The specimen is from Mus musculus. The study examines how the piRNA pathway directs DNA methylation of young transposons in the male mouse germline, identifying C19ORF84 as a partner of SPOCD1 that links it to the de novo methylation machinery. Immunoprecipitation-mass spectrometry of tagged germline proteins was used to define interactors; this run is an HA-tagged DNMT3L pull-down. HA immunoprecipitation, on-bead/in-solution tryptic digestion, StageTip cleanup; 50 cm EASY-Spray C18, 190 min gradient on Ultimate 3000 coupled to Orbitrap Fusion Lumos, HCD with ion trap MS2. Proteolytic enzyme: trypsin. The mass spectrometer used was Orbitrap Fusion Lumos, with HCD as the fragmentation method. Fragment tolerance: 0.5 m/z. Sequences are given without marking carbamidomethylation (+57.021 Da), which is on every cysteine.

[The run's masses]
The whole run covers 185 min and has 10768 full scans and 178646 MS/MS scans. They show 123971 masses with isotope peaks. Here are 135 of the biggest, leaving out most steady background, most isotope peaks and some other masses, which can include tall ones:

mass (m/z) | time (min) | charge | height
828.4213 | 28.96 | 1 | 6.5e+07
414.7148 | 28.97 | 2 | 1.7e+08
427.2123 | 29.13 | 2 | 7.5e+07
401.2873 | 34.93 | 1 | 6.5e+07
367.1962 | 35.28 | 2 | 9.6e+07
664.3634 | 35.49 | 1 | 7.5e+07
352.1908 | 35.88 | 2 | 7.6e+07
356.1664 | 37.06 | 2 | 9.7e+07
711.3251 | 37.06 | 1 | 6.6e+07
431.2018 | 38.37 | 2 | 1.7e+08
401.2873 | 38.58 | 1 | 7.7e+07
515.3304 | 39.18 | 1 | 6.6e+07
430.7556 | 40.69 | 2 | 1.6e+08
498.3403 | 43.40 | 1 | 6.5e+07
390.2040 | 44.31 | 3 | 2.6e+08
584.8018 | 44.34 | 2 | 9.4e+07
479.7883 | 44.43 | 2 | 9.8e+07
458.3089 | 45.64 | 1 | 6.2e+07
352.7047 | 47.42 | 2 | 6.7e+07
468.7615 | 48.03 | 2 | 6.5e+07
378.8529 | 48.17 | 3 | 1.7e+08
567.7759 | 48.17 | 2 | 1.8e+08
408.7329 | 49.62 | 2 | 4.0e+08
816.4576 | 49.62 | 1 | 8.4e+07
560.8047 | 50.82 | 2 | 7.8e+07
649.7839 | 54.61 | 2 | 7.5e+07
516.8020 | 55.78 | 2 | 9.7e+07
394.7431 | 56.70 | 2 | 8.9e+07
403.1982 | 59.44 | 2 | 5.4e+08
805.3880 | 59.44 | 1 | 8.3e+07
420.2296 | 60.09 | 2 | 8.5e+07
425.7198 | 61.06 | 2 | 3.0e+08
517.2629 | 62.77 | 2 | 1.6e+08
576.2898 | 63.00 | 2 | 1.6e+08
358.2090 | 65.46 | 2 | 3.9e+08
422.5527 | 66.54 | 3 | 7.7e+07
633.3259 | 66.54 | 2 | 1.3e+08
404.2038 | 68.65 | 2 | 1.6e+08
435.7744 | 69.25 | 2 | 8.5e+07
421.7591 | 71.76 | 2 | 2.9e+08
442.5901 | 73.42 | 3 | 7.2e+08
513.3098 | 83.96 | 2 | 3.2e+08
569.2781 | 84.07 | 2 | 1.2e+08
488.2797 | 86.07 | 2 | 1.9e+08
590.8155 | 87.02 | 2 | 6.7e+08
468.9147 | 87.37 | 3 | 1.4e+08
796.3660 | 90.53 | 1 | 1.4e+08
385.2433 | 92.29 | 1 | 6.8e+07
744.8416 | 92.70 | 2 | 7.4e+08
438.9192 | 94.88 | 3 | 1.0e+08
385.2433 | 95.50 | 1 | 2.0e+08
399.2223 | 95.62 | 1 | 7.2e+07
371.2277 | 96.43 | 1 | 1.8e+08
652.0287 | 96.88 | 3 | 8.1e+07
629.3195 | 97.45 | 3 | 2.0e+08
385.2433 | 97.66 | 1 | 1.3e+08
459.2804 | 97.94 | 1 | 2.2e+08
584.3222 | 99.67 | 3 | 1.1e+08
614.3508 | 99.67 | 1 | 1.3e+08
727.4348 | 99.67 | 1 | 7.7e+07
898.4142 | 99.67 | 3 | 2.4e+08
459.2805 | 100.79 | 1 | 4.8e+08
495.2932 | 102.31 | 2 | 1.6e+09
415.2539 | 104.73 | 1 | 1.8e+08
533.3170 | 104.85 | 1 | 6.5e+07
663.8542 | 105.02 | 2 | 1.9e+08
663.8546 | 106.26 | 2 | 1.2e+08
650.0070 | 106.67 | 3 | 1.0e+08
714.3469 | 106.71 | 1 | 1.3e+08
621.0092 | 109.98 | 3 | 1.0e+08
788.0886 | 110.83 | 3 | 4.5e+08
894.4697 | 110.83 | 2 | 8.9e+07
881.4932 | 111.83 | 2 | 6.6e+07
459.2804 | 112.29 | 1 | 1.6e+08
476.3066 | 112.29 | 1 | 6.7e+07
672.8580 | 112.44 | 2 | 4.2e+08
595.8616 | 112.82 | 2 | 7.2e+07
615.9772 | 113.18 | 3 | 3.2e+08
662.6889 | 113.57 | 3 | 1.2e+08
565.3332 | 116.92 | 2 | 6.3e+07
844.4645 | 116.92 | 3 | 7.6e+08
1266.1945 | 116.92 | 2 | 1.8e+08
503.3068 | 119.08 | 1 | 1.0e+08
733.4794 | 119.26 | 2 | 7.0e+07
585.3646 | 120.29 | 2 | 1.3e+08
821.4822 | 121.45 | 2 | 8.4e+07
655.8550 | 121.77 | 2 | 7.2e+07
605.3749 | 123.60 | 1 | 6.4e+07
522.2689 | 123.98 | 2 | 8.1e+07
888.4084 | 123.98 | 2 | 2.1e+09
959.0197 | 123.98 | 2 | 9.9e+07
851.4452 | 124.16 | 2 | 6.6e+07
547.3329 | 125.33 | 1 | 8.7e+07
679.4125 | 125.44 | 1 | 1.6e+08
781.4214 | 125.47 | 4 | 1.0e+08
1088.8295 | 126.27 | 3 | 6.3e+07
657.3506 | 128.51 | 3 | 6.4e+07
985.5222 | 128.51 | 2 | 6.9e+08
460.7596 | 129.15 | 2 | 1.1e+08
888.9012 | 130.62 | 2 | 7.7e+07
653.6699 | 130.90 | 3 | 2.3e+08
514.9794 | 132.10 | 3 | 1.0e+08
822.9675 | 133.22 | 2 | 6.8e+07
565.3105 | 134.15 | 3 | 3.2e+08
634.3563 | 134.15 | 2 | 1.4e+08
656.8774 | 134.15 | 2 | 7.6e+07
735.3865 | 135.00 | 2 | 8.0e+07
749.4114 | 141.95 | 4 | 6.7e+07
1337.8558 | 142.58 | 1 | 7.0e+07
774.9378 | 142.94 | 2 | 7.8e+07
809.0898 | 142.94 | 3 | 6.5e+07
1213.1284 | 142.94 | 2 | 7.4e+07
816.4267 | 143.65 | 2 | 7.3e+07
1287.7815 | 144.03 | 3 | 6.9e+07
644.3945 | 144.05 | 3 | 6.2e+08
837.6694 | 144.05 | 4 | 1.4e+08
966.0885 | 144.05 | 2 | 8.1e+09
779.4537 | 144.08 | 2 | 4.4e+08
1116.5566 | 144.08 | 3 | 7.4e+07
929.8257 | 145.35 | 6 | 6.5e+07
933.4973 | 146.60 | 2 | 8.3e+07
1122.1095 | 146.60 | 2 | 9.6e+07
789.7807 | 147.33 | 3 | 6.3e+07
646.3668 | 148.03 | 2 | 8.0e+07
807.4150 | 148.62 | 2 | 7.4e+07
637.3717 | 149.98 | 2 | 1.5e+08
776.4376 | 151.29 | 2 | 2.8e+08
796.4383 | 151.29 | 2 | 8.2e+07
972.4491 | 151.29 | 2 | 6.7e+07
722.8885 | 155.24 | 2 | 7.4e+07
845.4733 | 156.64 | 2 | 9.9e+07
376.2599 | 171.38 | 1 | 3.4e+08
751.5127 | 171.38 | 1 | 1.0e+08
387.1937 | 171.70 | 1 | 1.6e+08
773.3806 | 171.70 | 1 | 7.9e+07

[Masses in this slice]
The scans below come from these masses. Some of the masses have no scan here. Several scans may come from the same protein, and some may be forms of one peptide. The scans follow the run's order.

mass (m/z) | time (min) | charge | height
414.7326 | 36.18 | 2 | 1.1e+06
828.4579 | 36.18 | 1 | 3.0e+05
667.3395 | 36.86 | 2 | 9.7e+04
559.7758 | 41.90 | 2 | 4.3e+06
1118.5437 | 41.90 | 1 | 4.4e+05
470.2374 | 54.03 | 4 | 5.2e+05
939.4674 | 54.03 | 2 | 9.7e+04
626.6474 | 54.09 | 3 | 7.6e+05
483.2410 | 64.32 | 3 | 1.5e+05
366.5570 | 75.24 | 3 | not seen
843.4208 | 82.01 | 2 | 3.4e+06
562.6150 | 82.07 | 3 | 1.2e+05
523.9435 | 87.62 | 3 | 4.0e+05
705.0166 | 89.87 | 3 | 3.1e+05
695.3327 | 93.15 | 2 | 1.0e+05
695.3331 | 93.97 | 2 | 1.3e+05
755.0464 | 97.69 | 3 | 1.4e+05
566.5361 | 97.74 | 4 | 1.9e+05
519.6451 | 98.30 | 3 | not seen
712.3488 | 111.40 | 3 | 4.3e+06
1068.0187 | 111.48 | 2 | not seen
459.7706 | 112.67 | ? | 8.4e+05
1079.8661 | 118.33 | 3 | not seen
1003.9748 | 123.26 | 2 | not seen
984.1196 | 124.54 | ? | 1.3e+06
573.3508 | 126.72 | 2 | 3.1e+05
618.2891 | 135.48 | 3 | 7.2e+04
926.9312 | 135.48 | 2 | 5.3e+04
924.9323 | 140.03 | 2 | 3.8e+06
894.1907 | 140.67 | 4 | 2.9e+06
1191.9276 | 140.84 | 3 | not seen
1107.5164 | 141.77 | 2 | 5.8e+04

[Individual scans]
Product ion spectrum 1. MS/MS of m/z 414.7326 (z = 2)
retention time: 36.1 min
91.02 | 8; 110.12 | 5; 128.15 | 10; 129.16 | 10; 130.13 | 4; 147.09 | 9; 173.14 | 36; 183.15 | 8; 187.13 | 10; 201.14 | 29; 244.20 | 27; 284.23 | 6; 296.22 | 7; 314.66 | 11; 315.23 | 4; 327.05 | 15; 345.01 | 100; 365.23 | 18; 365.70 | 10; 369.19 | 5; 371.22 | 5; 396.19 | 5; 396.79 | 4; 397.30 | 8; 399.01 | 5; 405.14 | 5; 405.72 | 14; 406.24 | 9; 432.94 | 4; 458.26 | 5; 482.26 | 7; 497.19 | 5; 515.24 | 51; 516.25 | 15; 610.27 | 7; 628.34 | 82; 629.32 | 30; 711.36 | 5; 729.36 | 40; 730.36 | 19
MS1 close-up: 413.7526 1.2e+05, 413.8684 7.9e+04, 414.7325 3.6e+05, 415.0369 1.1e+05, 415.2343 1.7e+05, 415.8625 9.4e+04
Annotated peaks: y1 at 147.09; y2 at 284.23; y5 at 515.24; y6 at 628.34; y6^2 at 314.66; y7 at 729.36; y7^2 at 365.23; b2 at 201.14; y5-18 at 497.19; y6-18 at 610.27; y7-18 at 711.36; b2-18 at 183.15; b3-18 at 296.22; a2 at 173.14; precursor-18^2 at 405.72; H immonium at 110.12; y5 M+1 at 516.25; y6 M+1 at 629.32; y7 M+1 at 730.36
Peptide candidates: {"VTLGSSHK": "99%"}

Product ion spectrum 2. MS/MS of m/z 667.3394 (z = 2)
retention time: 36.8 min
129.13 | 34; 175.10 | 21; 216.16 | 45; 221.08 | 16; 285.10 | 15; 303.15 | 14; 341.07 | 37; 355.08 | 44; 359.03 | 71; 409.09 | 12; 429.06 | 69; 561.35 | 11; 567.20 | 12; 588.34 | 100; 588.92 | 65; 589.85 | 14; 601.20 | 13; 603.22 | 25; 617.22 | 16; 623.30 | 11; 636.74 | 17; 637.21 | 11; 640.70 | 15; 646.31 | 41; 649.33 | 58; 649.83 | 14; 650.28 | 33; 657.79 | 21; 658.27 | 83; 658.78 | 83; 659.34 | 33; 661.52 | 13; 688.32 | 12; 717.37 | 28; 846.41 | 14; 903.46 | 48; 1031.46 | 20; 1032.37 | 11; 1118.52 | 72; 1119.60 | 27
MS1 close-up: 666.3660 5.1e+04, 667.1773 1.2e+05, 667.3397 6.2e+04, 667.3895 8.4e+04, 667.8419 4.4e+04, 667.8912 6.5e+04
Annotated peaks: y1 at 175.10; y6 at 646.31; y7 at 717.37; y7^2 at 359.03; y8 at 846.41; y9 at 903.46; y10 at 1031.46; y11 at 1118.52; b2 at 216.16; b3 at 303.15; b6 at 617.22; b7 at 688.32; b3-18 at 285.10; precursor-18^2 at 658.78; y10 M+1 at 1032.37; y11 M+1 at 1119.60
Peptide candidates: {"SKSQGEAPTTTAR": "99%"}

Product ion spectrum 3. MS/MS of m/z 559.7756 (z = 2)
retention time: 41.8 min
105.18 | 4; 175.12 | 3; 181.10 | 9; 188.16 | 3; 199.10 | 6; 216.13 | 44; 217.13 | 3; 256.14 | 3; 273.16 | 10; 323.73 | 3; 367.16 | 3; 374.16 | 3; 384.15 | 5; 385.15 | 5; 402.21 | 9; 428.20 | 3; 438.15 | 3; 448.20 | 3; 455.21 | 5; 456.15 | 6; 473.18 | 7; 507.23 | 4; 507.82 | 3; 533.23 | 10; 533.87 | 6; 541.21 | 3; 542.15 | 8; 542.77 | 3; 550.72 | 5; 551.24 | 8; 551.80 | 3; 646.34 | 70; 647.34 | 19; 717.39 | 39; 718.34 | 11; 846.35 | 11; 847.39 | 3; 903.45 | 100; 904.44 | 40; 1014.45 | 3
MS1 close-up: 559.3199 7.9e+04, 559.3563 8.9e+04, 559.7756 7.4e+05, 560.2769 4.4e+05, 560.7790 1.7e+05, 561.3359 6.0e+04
Compared with scan 2, the neutral mass is about 215.13 Da lighter. Shared peaks include that scan's y1, y6, y7, y8 and y9. Moved by the same mass: that scan's b6 to 402.21 (b4 here), b7 to 473.18 (b5 here).
Annotated peaks: y1 at 175.12; y4 at 448.20; y6 at 646.34; y6^2 at 323.73; y7 at 717.39; y8 at 846.35; y9 at 903.45; b2 at 216.13; b3 at 273.16; b4 at 402.21; b5 at 473.18; y10-17 at 1014.45; y10-18^2 at 507.23; b2-17 at 199.10; b3-17 at 256.14; b4-18 at 384.15; b5-18 at 455.21; b5-17 at 456.15; a2 at 188.16; a4 at 374.16; precursor-18^2 at 550.72; y6 M+1 at 647.34; y7 M+1 at 718.34; y8 M+1 at 847.39; y9 M+1 at 904.44
Peptide candidates: {"SQGEAPTTTAR": "99%"}

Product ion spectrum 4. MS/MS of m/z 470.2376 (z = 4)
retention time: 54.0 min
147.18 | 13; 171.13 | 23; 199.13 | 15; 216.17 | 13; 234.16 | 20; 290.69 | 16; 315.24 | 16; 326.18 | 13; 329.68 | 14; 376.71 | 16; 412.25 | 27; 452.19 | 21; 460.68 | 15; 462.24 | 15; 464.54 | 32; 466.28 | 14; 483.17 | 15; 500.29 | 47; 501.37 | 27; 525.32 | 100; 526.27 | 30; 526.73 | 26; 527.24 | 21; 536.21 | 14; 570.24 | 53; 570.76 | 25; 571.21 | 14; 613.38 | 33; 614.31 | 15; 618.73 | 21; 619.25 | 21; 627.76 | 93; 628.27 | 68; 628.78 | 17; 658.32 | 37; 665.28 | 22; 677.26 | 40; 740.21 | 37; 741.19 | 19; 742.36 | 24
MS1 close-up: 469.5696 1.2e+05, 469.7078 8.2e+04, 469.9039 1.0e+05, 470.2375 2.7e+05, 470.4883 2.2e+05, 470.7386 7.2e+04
Annotated peaks: y1 at 147.18; y2 at 234.16; y6 at 677.26; y8^2 at 483.17; y9^2 at 526.73; y10^2 at 570.24; y11^2 at 627.76; y12^3 at 452.19; b2 at 216.17; b3 at 315.24; b4 at 412.25; b5 at 525.32; b2-17 at 199.13; b5 M+1 at 526.27
Peptide candidates: {"SKVPLVDSSCKDQAESK": "99%"}

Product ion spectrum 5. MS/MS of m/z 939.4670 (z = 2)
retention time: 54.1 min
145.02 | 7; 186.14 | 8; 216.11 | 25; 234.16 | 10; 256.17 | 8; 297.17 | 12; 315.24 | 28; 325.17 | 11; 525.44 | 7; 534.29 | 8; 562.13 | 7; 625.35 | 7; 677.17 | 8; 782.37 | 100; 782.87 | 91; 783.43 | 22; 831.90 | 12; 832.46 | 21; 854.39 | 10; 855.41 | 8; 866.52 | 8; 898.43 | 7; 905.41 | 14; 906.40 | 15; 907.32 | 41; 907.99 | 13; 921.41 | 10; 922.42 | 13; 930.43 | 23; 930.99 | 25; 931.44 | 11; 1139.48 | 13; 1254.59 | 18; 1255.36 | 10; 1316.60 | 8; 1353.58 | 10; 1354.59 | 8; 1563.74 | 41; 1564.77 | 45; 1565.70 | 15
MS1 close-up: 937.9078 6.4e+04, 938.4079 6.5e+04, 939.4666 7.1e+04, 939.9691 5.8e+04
The same neutral mass as scan 4, in a different charge state and at about the same time. The peaks in common include scan 4's b2, b3, b5 and y2.
Annotated peaks: y2 at 234.16; y10 at 1139.48; y11 at 1254.59; y12 at 1353.58; y14 at 1563.74; y14^2 at 782.37; y15^2 at 831.90; b2 at 216.11; b3 at 315.24; b5 at 525.44; b12 at 1316.60; b16^2 at 866.52; b3-18 at 297.17; precursor-18^2 at 930.43; y12 M+1 at 1354.59; y14 M+1 at 1564.77
Peptide candidates: {"SKVPLVDSSCKDQAESK": "99%"}

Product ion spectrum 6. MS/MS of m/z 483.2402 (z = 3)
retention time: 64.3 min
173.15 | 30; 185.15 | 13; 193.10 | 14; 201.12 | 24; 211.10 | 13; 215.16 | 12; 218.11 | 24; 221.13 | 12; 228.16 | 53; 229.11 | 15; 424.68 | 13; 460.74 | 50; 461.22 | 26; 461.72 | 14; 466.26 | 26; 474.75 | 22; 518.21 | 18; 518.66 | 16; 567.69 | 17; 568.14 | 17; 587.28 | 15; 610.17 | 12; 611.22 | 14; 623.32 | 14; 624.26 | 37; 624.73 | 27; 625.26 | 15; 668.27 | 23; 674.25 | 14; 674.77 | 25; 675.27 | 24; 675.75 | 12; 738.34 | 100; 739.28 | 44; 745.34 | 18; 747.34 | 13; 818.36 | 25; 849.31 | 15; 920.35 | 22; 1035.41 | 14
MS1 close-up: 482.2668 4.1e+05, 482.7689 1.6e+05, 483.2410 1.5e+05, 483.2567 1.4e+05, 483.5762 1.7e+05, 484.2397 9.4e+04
Annotated peaks: y2 at 218.11; y8 at 920.35; y8^2 at 460.74; y9 at 1035.41; y9^2 at 518.21; y10^2 at 568.14; y11^2 at 624.26; y12^2 at 674.77; b2 at 201.12; a2 at 173.15
Peptide candidates: {"VTLVDPSCKDN(deam)AK": "95%"}

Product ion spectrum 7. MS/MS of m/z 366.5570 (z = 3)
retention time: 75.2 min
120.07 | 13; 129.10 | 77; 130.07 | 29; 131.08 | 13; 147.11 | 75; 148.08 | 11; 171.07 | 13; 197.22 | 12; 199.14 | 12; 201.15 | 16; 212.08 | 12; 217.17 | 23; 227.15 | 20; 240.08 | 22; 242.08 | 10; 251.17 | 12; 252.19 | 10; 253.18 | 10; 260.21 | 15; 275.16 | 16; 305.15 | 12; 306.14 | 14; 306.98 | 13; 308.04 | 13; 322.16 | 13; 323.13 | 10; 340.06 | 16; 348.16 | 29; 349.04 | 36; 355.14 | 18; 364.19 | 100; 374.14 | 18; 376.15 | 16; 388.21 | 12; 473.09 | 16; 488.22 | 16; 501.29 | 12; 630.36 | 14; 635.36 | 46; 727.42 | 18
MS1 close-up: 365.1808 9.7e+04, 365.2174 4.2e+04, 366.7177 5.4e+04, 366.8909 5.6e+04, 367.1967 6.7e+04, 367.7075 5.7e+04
Annotated peaks: y1 at 147.11; y2 at 275.16; y3 at 388.21; y4 at 501.29; y4^2 at 251.17; y5 at 630.36; y6 at 727.42; y6^2 at 364.19; y1-18 at 129.10; b2-18 at 240.08
Peptide candidates: {"EQLPEILKK": "99%"}

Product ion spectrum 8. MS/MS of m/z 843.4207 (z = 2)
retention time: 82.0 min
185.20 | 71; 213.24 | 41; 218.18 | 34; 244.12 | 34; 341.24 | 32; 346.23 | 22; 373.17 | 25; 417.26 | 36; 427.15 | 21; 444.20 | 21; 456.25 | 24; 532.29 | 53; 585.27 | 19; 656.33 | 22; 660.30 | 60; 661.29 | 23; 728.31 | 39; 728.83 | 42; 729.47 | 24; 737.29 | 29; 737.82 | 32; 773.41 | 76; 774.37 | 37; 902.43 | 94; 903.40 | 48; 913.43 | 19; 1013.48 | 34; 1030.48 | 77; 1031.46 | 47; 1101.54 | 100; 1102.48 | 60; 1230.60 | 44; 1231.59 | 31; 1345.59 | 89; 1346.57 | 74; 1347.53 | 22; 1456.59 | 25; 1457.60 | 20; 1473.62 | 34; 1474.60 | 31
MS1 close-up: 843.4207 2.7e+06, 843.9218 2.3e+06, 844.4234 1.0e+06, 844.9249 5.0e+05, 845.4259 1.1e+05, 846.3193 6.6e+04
Annotated peaks: y2 at 218.18; y3 at 346.23; y4 at 417.26; y5 at 532.29; y6 at 660.30; y7 at 773.41; y8 at 902.43; y9 at 1030.48; y10 at 1101.54; y11 at 1230.60; y12 at 1345.59; y13 at 1473.62; y13^2 at 737.82; b2 at 213.24; b3 at 341.24; b4 at 456.25; b5 at 585.27; b6 at 656.33; b8 at 913.43; y13-17 at 1456.59; a2 at 185.20; y6 M+1 at 661.29; y7 M+1 at 774.37; y8 M+1 at 903.40; y9 M+1 at 1031.46; y10 M+1 at 1102.48; y11 M+1 at 1231.59; y12 M+1 at 1346.57; y13-17 M+1 at 1457.60; y13 M+1 at 1474.60
Peptide candidates: {"LVQDEAQELQDAQAK": "99%"}

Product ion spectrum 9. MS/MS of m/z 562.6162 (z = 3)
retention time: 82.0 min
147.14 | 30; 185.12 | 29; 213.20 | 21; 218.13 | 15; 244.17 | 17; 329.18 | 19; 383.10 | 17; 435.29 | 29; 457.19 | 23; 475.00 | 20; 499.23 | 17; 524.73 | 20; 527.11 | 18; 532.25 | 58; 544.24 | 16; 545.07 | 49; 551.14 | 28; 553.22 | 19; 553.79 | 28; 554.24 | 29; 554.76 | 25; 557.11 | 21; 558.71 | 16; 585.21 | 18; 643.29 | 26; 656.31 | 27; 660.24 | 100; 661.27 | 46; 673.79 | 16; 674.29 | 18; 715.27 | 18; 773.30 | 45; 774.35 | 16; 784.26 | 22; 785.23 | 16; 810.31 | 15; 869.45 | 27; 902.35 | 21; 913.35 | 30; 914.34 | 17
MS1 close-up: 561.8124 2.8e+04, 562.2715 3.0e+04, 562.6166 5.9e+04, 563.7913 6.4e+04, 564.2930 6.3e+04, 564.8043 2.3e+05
The same neutral mass as scan 8, in a different charge state and at about the same time. Recurring here: scan 8's b5, b6, b8, y2, y5, y6, y7 and y8.
Annotated peaks: y1 at 147.14; y2 at 218.13; y5 at 532.25; y6 at 660.24; y7 at 773.30; y8 at 902.35; y10^2 at 551.14; y12^2 at 673.79; b2 at 213.20; b5 at 585.21; b6 at 656.31; b7 at 784.26; b8 at 913.35; b8^2 at 457.19; a2 at 185.12; y6 M+1 at 661.27; y7 M+1 at 774.35; b8 M+1 at 914.34
Peptide candidates: {"LVQDEAQELQDAQAK": "99%"}

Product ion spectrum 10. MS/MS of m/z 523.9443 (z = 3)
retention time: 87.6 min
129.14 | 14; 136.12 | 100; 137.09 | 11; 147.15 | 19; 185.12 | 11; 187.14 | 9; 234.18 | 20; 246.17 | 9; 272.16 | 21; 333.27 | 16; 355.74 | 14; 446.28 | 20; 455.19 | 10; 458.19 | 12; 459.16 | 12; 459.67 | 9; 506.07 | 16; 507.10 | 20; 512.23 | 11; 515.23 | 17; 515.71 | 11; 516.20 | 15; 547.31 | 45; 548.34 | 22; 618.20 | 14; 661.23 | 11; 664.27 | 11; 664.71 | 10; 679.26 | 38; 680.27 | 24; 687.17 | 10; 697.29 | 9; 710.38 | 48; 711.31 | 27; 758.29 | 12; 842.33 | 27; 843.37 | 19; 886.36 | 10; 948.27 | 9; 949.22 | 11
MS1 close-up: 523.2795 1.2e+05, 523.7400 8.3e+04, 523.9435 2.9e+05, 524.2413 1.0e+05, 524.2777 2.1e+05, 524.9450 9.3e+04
Annotated peaks: y1 at 147.15; y2 at 234.18; y3 at 333.27; y4 at 446.28; y5 at 547.31; y6 at 710.38; y6^2 at 355.74; y12^2 at 664.27; b7 at 697.29; b9^2 at 512.23; y1-18 at 129.14; b7-18 at 679.26; Y immonium at 136.12; y5 M+1 at 548.34; y6 M+1 at 711.31
Peptide candidates: {"EIKPN(deam)GGYYTLVSK": "90%"}

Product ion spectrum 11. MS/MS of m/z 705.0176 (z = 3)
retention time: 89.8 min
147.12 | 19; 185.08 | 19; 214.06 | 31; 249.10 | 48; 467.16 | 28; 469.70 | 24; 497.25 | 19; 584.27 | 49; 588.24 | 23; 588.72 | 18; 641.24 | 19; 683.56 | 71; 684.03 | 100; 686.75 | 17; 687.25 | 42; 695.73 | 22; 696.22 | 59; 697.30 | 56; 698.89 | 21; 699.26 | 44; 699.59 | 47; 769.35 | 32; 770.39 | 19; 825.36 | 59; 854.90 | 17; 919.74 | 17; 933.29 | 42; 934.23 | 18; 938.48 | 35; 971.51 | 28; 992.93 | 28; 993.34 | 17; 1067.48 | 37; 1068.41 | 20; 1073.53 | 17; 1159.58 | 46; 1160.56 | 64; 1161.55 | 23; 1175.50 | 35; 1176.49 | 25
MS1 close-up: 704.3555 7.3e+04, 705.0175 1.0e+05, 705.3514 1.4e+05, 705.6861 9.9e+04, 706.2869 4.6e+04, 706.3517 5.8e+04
Annotated peaks: y4 at 497.25; y4^2 at 249.10; y5 at 584.27; y6 at 697.30; y7 at 825.36; y8 at 938.48; y8^2 at 469.70; y9 at 1067.48; y13^2 at 769.35; y15^2 at 854.90; y16^2 at 919.74; y17^2 at 992.93; b8 at 933.29; b8^2 at 467.16; b10 at 1175.50; b10^2 at 588.24; precursor-18^3 at 699.26; b8 M+1 at 934.23; y9 M+1 at 1068.41; b10 M+1 at 1176.49
Peptide candidates: {"KM(ox)EGDLNEIEIQLSHANR": "99%"}

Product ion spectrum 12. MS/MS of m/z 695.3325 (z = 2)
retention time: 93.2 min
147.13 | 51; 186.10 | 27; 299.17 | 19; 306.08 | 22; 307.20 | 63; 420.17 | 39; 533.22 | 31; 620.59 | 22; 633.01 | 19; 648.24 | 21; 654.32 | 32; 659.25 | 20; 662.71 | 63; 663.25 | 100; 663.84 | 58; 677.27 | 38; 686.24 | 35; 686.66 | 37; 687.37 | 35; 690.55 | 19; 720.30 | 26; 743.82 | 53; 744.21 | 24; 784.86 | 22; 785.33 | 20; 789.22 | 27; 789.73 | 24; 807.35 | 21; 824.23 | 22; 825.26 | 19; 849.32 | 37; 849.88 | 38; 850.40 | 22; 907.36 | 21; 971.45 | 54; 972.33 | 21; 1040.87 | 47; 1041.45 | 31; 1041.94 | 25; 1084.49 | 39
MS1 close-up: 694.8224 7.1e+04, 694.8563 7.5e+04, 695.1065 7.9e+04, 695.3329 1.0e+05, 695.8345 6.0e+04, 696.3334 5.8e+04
Annotated peaks: y1 at 147.13; y2 at 307.20; y3 at 420.17; y4 at 533.22; y7 at 971.45; y8 at 1084.49; b3 at 306.08; y6-17 at 807.35; b6-17 at 677.27; precursor-18^2 at 686.66; y7 M+1 at 972.33
Peptide candidates: {"TGM(ox)LM(ox)QYLLCK": "99%"}

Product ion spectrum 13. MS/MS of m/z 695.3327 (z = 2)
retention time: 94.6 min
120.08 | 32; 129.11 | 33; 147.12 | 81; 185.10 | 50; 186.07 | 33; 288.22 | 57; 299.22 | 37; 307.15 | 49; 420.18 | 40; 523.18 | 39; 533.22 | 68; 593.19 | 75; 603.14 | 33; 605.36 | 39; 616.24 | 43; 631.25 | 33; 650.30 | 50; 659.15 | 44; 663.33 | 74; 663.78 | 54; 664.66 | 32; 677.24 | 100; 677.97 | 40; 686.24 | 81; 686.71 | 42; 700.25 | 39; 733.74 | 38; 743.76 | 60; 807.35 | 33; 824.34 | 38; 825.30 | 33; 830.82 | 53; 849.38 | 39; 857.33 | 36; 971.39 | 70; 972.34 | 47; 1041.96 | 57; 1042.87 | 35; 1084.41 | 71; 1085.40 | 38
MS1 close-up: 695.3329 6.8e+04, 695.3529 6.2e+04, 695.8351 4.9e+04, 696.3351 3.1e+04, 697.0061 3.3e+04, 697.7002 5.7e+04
The same precursor as scan 12. The peaks in common include scan 12's y1, y2, y3, y4, y7 and y8.
Annotated peaks: y1 at 147.12; y2 at 307.15; y3 at 420.18; y4 at 533.22; y6 at 824.34; y7 at 971.39; y8 at 1084.41; y9^2 at 616.24; b7 at 857.33; precursor-18^2 at 686.24; y7 M+1 at 972.34; y8 M+1 at 1085.40
Peptide candidates: {"TGM(ox)LM(ox)QYLLCK": "99%"}

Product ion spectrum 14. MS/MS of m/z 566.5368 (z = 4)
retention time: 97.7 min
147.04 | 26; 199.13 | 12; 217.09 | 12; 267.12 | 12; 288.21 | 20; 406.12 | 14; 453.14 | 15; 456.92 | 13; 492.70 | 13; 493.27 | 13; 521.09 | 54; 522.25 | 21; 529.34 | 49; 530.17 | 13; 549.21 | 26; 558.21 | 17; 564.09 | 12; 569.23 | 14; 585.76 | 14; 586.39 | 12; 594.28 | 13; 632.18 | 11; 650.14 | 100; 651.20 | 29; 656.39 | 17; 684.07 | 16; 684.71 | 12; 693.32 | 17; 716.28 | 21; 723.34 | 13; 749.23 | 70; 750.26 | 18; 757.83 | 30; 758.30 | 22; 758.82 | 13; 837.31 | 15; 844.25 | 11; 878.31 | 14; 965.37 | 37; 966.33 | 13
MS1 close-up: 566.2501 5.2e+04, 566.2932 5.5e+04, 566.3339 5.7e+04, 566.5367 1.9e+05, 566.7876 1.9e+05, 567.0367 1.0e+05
Annotated peaks: y3 at 406.12; y4 at 521.09; y5 at 650.14; y6 at 749.23; y7 at 878.31; y8 at 965.37; b9^2 at 529.34; b10^2 at 585.76; b12^2 at 693.32; b13^2 at 757.83; y5-18 at 632.18; y4 M+1 at 522.25; y5 M+1 at 651.20; y6 M+1 at 750.26; y8 M+1 at 966.33
Peptide candidates: {"KKLETDLTQLQSEVEDACR": "90%"}

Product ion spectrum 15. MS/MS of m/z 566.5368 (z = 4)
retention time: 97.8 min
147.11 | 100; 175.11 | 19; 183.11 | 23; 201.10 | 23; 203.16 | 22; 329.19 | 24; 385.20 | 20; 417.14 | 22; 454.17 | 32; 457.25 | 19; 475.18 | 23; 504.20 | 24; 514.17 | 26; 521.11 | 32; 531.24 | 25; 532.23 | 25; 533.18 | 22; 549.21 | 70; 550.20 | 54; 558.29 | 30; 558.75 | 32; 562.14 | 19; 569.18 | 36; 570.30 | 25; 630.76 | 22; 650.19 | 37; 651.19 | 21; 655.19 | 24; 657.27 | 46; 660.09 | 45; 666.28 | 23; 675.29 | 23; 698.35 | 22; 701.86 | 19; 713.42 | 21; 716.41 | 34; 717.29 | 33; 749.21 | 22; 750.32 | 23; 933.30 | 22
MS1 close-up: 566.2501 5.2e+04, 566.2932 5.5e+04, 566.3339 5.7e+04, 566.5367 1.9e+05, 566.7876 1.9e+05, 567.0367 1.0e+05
Same precursor as scan 14 and at about the same time. The peaks in common include that scan's y4, y5 and y6.
Annotated peaks: y1 at 175.11; y4 at 521.11; y5 at 650.19; y6 at 749.21; y4-17 at 504.20; b6-17 at 698.35; precursor-18^4 at 562.14
Peptide candidates: {"KKLETDLTQLQSEVEDACR": "90%"}

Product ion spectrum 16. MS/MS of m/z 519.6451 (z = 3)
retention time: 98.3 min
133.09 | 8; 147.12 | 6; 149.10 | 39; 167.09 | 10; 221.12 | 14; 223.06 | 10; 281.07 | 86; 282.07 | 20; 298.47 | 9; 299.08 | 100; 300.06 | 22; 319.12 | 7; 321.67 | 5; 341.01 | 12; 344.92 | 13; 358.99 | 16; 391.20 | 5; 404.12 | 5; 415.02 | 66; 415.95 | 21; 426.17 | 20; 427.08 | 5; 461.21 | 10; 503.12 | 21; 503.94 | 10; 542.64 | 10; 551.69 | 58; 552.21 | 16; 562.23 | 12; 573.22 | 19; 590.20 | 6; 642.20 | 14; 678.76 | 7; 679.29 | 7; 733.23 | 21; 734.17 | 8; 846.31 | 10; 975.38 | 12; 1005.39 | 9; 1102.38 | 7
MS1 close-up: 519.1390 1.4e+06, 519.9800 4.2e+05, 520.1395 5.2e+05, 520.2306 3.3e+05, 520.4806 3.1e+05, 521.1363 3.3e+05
Annotated peaks: -
Peptide candidates: none found

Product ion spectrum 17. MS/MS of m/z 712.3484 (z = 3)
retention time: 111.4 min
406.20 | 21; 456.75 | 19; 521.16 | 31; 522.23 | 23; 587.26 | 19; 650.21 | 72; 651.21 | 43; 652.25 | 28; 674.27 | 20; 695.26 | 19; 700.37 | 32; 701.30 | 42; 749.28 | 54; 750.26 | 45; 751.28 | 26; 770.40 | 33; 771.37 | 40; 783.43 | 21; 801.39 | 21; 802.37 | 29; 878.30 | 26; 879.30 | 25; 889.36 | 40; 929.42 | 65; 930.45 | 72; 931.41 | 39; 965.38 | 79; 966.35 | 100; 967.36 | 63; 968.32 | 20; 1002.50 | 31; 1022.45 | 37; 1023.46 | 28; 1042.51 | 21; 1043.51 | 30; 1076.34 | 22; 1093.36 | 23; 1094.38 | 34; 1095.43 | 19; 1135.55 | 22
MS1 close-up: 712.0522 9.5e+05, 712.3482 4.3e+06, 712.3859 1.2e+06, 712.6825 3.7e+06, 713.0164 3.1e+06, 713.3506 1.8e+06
Relative to scan 14, the neutral mass is about 128.09 Da lighter. Shared peaks include that scan's y3, y4, y5, y6, y7 and y8.
Annotated peaks: y3 at 406.20; y4 at 521.16; y5 at 650.21; y6 at 749.28; y7 at 878.30; y8 at 965.38; y9 at 1093.36; b5 at 587.26; b6 at 700.37; b7 at 801.39; b8 at 929.42; b9 at 1042.51; y9-17 at 1076.34; b7-18 at 783.43
Peptide candidates: {"KLETDLTQLQSEVEDACR": "99%"}

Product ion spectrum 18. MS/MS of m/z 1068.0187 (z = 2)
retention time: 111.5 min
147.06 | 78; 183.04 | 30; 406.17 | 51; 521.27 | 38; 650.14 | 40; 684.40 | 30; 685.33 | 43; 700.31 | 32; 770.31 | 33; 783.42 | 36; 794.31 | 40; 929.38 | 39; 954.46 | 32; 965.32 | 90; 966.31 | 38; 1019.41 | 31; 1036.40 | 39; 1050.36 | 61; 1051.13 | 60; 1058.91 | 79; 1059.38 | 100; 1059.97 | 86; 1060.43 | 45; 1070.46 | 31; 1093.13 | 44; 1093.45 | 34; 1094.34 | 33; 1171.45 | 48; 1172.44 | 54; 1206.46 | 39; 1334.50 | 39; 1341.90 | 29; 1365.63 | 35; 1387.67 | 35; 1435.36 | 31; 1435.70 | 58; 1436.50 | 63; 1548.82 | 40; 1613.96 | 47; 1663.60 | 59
The same neutral mass as scan 17, at another charge and at about the same time. The peaks in common include scan 17's b6, b8, y3, y4, y5, y8 and y9.
Annotated peaks: y3 at 406.17; y4 at 521.27; y5 at 650.14; y8 at 965.32; y9 at 1093.13; y10 at 1206.46; y11 at 1334.50; y12 at 1435.70; y13 at 1548.82; y14 at 1663.60; b6 at 700.31; b8 at 929.38; b7-18 at 783.42; precursor-18^2 at 1058.91; y8 M+1 at 966.31; y12 M+1 at 1436.50
Peptide candidates: {"KLETDLTQLQSEVEDACR": "99%"}

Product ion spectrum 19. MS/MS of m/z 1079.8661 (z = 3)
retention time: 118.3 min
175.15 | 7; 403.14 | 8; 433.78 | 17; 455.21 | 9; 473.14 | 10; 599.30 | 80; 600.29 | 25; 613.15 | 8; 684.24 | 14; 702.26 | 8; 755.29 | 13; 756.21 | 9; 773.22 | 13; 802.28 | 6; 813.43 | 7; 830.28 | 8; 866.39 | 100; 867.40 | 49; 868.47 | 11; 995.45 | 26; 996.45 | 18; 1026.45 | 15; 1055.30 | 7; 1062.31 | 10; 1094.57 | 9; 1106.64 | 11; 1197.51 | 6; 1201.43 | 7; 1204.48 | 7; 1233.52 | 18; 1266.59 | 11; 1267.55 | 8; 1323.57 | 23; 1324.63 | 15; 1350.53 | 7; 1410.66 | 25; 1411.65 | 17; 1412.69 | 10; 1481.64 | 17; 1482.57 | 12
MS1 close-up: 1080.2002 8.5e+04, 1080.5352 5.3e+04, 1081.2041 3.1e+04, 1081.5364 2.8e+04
Annotated peaks: y1 at 175.15; y3 at 403.14; y5 at 599.30; y8 at 866.39; y8^2 at 433.78; y9 at 995.45; y10 at 1094.57; y12 at 1266.59; y13 at 1323.57; y14 at 1410.66; y15 at 1481.64; y25^2 at 1106.64; y27^2 at 1204.48; y28^2 at 1233.52; b5 at 473.14; b8 at 702.26; b9 at 773.22; b10 at 830.28; b12 at 1026.45; b15 at 1197.51; b5-18 at 455.21; b7-18 at 613.15; b8-18 at 684.24; b9-18 at 755.29; a10 at 802.28; y5 M+1 at 600.29; y8 M+1 at 867.40; y9 M+1 at 996.45; y12 M+1 at 1267.55; y13 M+1 at 1324.63; y14 M+1 at 1411.65
Peptide candidates: {"TQGSVSAAAGPVGGGGGAM(ox)GGLASGGDVEPGLPVEVR": "90%"}

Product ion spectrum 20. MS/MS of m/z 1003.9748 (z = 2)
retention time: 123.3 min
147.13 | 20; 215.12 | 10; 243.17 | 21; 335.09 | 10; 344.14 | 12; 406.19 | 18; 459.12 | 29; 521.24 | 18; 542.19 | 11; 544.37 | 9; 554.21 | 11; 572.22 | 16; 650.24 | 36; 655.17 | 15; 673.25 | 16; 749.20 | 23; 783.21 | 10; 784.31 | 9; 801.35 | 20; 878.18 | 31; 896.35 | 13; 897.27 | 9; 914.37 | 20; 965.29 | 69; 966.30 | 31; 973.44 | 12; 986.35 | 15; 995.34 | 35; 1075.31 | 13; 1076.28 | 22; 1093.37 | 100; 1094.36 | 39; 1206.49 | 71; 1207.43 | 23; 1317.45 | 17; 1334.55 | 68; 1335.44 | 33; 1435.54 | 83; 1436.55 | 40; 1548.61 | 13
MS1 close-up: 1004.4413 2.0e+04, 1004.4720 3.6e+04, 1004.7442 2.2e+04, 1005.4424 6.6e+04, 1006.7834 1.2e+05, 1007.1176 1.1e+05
Compared with scan 18, this peptide measures about 128.09 Da lighter. The peaks in common include scan 18's y4, y5, y8, y9, y10, y11, y12 and y13. Shifted by that mass: that scan's b6 to 572.22 (b5 here), b8 to 801.35 (b7 here).
Annotated peaks: y2 at 335.09; y3 at 406.19; y4 at 521.24; y5 at 650.24; y6 at 749.20; y7 at 878.18; y8 at 965.29; y9 at 1093.37; y10 at 1206.49; y11 at 1334.55; y12 at 1435.54; y13 at 1548.61; b2 at 243.17; b3 at 344.14; b4 at 459.12; b5 at 572.22; b6 at 673.25; b7 at 801.35; b8 at 914.37; y9-18 at 1075.31; y9-17 at 1076.28; y11-17 at 1317.45; b5-18 at 554.21; b6-18 at 655.17; b7-18 at 783.21; b8-18 at 896.35; a2 at 215.12; a5 at 544.37; precursor-18^2 at 995.34; b8-18 M+1 at 897.27; y8 M+1 at 966.30; y9 M+1 at 1094.36; y10 M+1 at 1207.43; y11 M+1 at 1335.44; y12 M+1 at 1436.55
Peptide candidates: {"LETDLTQLQSEVEDACR": "99%"}

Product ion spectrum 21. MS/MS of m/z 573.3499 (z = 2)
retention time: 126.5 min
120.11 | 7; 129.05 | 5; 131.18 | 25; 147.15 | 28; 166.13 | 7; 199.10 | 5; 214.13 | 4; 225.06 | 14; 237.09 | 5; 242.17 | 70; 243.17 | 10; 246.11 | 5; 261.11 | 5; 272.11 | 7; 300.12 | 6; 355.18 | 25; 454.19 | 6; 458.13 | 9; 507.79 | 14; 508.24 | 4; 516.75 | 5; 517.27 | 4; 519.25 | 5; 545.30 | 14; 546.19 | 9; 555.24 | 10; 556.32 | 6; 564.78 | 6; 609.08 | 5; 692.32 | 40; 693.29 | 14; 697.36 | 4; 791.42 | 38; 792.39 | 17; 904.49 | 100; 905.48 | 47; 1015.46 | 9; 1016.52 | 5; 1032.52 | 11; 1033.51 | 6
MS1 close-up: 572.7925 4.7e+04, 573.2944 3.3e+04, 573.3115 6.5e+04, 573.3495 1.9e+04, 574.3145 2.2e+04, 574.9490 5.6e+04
Annotated peaks: y1 at 147.15; y2 at 246.11; y5 at 545.30; y6 at 692.32; y7 at 791.42; y8 at 904.49; y9 at 1032.52; y9^2 at 516.75; b2 at 242.17; b3 at 355.18; b4 at 454.19; y1-18 at 129.05; y9-17 at 1015.46; y9-18^2 at 507.79; b2-17 at 225.06; a2 at 214.13; F immonium at 120.11; y6 M+1 at 693.29; y7 M+1 at 792.39; y8 M+1 at 905.48; y9-17 M+1 at 1016.52; y9 M+1 at 1033.51
Peptide candidates: {"IQLVFGLEVK": "99%"}

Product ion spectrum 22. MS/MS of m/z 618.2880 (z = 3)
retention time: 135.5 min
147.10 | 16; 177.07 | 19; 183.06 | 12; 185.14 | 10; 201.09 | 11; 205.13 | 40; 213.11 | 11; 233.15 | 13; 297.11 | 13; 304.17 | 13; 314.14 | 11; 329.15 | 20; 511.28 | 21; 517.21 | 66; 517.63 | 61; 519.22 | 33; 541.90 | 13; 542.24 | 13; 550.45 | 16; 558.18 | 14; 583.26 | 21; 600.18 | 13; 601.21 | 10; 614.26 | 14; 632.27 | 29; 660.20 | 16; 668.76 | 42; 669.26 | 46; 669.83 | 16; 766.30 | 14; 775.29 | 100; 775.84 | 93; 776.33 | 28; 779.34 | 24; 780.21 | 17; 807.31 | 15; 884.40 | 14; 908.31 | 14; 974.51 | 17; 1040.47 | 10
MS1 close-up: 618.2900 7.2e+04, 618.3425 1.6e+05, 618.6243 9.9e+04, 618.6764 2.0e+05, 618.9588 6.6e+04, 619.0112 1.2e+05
Annotated peaks: y3 at 329.15; y4 at 519.22; y5 at 632.27; y6 at 779.34; y7 at 908.31; y11^2 at 669.26; b2 at 201.09; b5 at 517.21; b2-18 at 183.06; b3-18 at 297.11; b6 or y5-18 at 614.26
Peptide candidates: {"EANSDPPSFEFLW(kyn)GPR": "90%"}

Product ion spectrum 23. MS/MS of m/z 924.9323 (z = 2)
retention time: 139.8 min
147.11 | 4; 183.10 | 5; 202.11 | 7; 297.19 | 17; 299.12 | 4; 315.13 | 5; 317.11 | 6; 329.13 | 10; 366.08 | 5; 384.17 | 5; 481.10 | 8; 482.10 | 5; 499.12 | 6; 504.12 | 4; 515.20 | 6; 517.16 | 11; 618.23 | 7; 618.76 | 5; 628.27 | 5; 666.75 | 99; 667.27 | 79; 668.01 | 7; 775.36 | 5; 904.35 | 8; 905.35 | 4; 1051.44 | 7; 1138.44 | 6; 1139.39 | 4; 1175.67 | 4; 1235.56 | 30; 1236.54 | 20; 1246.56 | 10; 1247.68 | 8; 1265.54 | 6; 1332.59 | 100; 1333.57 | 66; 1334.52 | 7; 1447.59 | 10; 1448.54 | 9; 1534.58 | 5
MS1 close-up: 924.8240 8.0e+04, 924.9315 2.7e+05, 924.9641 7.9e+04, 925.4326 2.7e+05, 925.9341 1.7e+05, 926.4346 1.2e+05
Relative to scan 22, this peptide measures about 3.99 Da lighter. Shared peaks include that scan's b5 and y3. Shifted by that mass: scan 22's y4 to 515.20, y5 to 628.27, y6 to 775.36, y7 to 904.35.
Annotated peaks: y3 at 329.13; y4 at 515.20; y5 at 628.27; y6 at 775.36; y7 at 904.35; y8 at 1051.44; y9 at 1138.44; y10 at 1235.56; y10^2 at 618.23; y11 at 1332.59; y11^2 at 666.75; y12 at 1447.59; y13 at 1534.58; b3 at 315.13; b5 at 517.16; b12 at 1334.52; b2-18 at 183.10; b3-18 at 297.19; b4-18 at 384.17; b5-18 at 499.12; y7 M+1 at 905.35; y9 M+1 at 1139.39; y10 M+1 at 1236.54; y11 M+1 at 1333.57; y12 M+1 at 1448.54
Peptide candidates: {"EANSDPPSFEFLWGPR": "99%"}

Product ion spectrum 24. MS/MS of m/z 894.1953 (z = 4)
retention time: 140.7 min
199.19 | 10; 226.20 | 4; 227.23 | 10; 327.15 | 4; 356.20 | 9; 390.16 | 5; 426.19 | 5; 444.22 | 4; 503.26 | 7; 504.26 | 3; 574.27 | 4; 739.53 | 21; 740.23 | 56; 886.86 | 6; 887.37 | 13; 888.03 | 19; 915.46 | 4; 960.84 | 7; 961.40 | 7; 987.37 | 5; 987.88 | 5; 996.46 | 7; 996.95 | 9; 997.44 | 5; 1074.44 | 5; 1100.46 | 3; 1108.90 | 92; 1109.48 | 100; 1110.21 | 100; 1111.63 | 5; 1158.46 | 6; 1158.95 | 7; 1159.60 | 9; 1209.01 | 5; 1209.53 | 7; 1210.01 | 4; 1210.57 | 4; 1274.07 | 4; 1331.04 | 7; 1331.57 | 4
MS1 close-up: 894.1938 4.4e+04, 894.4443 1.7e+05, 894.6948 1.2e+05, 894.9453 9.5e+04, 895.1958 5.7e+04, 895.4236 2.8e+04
Annotated peaks: y14^2 at 886.86; y18^2 at 1108.90; y18^3 at 739.53; b2 at 227.23; b3 at 356.20; b4 at 503.26; b8 at 915.46; a2 at 199.19
Peptide candidates: {"ILEFLAEVNETVPQAFPTHYEEALRDQEER": "90%"}

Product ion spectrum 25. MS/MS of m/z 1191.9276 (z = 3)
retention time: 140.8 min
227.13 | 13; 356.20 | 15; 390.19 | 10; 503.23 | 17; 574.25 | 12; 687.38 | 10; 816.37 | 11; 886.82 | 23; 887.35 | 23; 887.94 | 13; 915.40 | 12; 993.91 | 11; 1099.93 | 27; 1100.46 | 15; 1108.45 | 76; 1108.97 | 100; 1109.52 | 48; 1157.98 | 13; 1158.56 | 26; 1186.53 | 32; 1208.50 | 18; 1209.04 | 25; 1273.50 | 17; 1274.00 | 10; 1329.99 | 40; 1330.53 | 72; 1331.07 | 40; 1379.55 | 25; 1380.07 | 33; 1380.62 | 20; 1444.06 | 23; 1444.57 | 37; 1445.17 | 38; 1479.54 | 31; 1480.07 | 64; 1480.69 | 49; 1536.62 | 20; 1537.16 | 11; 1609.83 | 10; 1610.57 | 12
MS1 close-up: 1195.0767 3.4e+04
Same neutral mass as scan 24, at another charge and at about the same time. Recurring here: scan 24's b2, b3, b4, b8, y14^2 and y18^2.
Annotated peaks: y14^2 at 886.82; y18^2 at 1108.97; y19^2 at 1157.98; y20^2 at 1209.04; y21^2 at 1273.50; y22^2 at 1330.53; y23^2 at 1380.07; y24^2 at 1444.57; y25^2 at 1480.07; y26^2 at 1536.62; y27^2 at 1609.83; b2 at 227.13; b3 at 356.20; b4 at 503.23; b6 at 687.38; b7 at 816.37; b8 at 915.40; b10 at 1158.56; y18-18^2 or y18-17^2 at 1099.93
Peptide candidates: {"ILEFLAEVNETVPQAFPTHYEEALRDQEER": "90%"}

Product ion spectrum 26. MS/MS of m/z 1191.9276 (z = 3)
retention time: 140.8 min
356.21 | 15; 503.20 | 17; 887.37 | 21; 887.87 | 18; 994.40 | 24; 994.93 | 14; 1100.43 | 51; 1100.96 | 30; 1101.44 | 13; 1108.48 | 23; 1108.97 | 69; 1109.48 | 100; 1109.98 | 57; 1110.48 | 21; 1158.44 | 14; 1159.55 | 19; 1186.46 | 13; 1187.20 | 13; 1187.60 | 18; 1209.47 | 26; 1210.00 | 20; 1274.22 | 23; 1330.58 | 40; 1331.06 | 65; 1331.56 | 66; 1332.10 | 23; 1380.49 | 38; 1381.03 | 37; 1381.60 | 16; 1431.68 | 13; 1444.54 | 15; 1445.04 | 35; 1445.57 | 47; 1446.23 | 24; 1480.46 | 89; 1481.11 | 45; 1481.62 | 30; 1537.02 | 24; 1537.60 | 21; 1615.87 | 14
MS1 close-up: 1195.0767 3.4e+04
Same precursor as scan 25 and at about the same time. Recurring here: that scan's b3, b4, y18^2, y22^2 and y24^2.
Annotated peaks: y18^2 at 1108.97; y22^2 at 1330.58; y24^2 at 1444.54; b3 at 356.21; b4 at 503.20; y22^3 or y14^2 at 887.37; y19^2 or b10 at 1158.44
Peptide candidates: {"ILEFLAEVNETVPQAFPTHYEEALRDQEER": "60%", "EPHEHNTAVANAEQKTSENQTSPLTVTQNAKAK": "5%"}
More than one sequence is compatible with the scan.

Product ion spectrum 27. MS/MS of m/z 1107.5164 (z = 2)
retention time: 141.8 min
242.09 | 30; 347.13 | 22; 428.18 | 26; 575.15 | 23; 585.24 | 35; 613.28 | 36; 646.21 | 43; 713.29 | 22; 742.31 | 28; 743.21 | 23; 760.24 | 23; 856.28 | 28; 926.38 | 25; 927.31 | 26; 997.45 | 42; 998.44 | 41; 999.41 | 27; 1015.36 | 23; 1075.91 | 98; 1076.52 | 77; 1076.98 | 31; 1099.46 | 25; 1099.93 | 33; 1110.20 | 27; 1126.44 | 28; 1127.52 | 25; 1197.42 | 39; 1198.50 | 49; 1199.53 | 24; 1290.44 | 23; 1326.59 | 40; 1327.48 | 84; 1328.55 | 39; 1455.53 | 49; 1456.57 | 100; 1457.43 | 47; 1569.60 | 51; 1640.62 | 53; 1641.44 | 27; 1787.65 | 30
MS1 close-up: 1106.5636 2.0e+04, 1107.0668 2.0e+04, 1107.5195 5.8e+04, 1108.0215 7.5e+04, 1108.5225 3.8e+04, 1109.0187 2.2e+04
Annotated peaks: y3 at 347.13; y5 at 613.28; y8 at 926.38; y9 at 997.45; y10 at 1126.44; y11 at 1197.42; y12 at 1326.59; y13 at 1455.53; b4 at 428.18; b5 at 575.15; b6 at 646.21; y6 or b7-17 at 742.31; precursor-17^2 at 1099.46; y10 M+1 at 1127.52
Peptide candidates: {"ADIQM(ox)ALEEAEAALEHEEAK": "99%"}

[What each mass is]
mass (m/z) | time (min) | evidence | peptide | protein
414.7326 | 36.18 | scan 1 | VTLGSSHK | Mageb4
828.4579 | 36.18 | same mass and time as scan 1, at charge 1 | VTLGSSHK | Mageb4
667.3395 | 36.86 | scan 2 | SKSQGEAPTTTAR | Mageb4
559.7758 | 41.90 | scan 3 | SQGEAPTTTAR | Mageb4
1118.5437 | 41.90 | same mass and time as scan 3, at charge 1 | SQGEAPTTTAR | Mageb4
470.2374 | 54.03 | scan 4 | SKVPLVDSSCKDQAESK | Mageb4
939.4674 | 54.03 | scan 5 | SKVPLVDSSCKDQAESK | Mageb4
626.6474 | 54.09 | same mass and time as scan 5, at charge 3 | SKVPLVDSSCKDQAESK | Mageb4
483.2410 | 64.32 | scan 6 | VTLVDPSCKDN(deam)AK | Mageb4
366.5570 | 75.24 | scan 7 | EQLPEILKK | Mageb4
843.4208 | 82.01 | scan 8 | LVQDEAQELQDAQAK | Mageb4
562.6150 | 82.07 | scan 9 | LVQDEAQELQDAQAK | Mageb4
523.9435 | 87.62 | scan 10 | EIKPN(deam)GGYYTLVSK | Mageb4
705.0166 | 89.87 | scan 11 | KM(ox)EGDLNEIEIQLSHANR | Myh3
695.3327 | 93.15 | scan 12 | TGM(ox)LM(ox)QYLLCK | Mageb4
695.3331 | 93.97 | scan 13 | TGM(ox)LM(ox)QYLLCK | Mageb4
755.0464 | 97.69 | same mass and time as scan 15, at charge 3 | KKLETDLTQLQSEVEDACR | Myh3
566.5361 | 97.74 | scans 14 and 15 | KKLETDLTQLQSEVEDACR | Myh3
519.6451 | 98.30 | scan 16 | not assigned | -
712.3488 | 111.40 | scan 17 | KLETDLTQLQSEVEDACR | Myh3
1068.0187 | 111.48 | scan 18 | KLETDLTQLQSEVEDACR | Myh3
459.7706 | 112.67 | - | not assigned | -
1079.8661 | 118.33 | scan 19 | TQGSVSAAAGPVGGGGGAM(ox)GGLASGGDVEPGLPVEVR | Fxr2
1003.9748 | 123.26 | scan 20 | LETDLTQLQSEVEDACR | Myh3
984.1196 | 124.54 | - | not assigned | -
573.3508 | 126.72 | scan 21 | IQLVFGLEVK | Mageb4
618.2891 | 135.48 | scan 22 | EANSDPPSFEFLW(kyn)GPR | Mageb4
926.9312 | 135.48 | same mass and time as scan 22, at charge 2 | EANSDPPSFEFLW(kyn)GPR | Mageb4
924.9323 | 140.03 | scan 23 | EANSDPPSFEFLWGPR | Mageb4
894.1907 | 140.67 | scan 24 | ILEFLAEVNETVPQAFPTHYEEALRDQEER | Mageb4
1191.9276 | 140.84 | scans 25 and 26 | ILEFLAEVNETVPQAFPTHYEEALRDQEER | Mageb4
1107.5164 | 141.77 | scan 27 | ADIQM(ox)ALEEAEAALEHEEAK | Myh3

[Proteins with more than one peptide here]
- Scans 1, 2, 3, 4, 5, 6, 7, 8, 9, 10, 12, 13, 21, 22, 23, 24 and 25: 12 peptides of Melanoma-associated antigen B4 (Mageb4, A2A9R3). These scans cover residues 17-31, 62-74, 115-125, 147-155, 160-183, 263-278, 288-317, 368-380, 395-411 and 471-478 of its 556 residues. Scan 26 may belong here too.
- Scans 11, 14, 15, 17, 18, 20 and 27: 5 peptides of Myosin-3 (Myh3, P13541). These scans cover residues 1539-1558, 1618-1635 and 1729-1747 of its 1940 residues.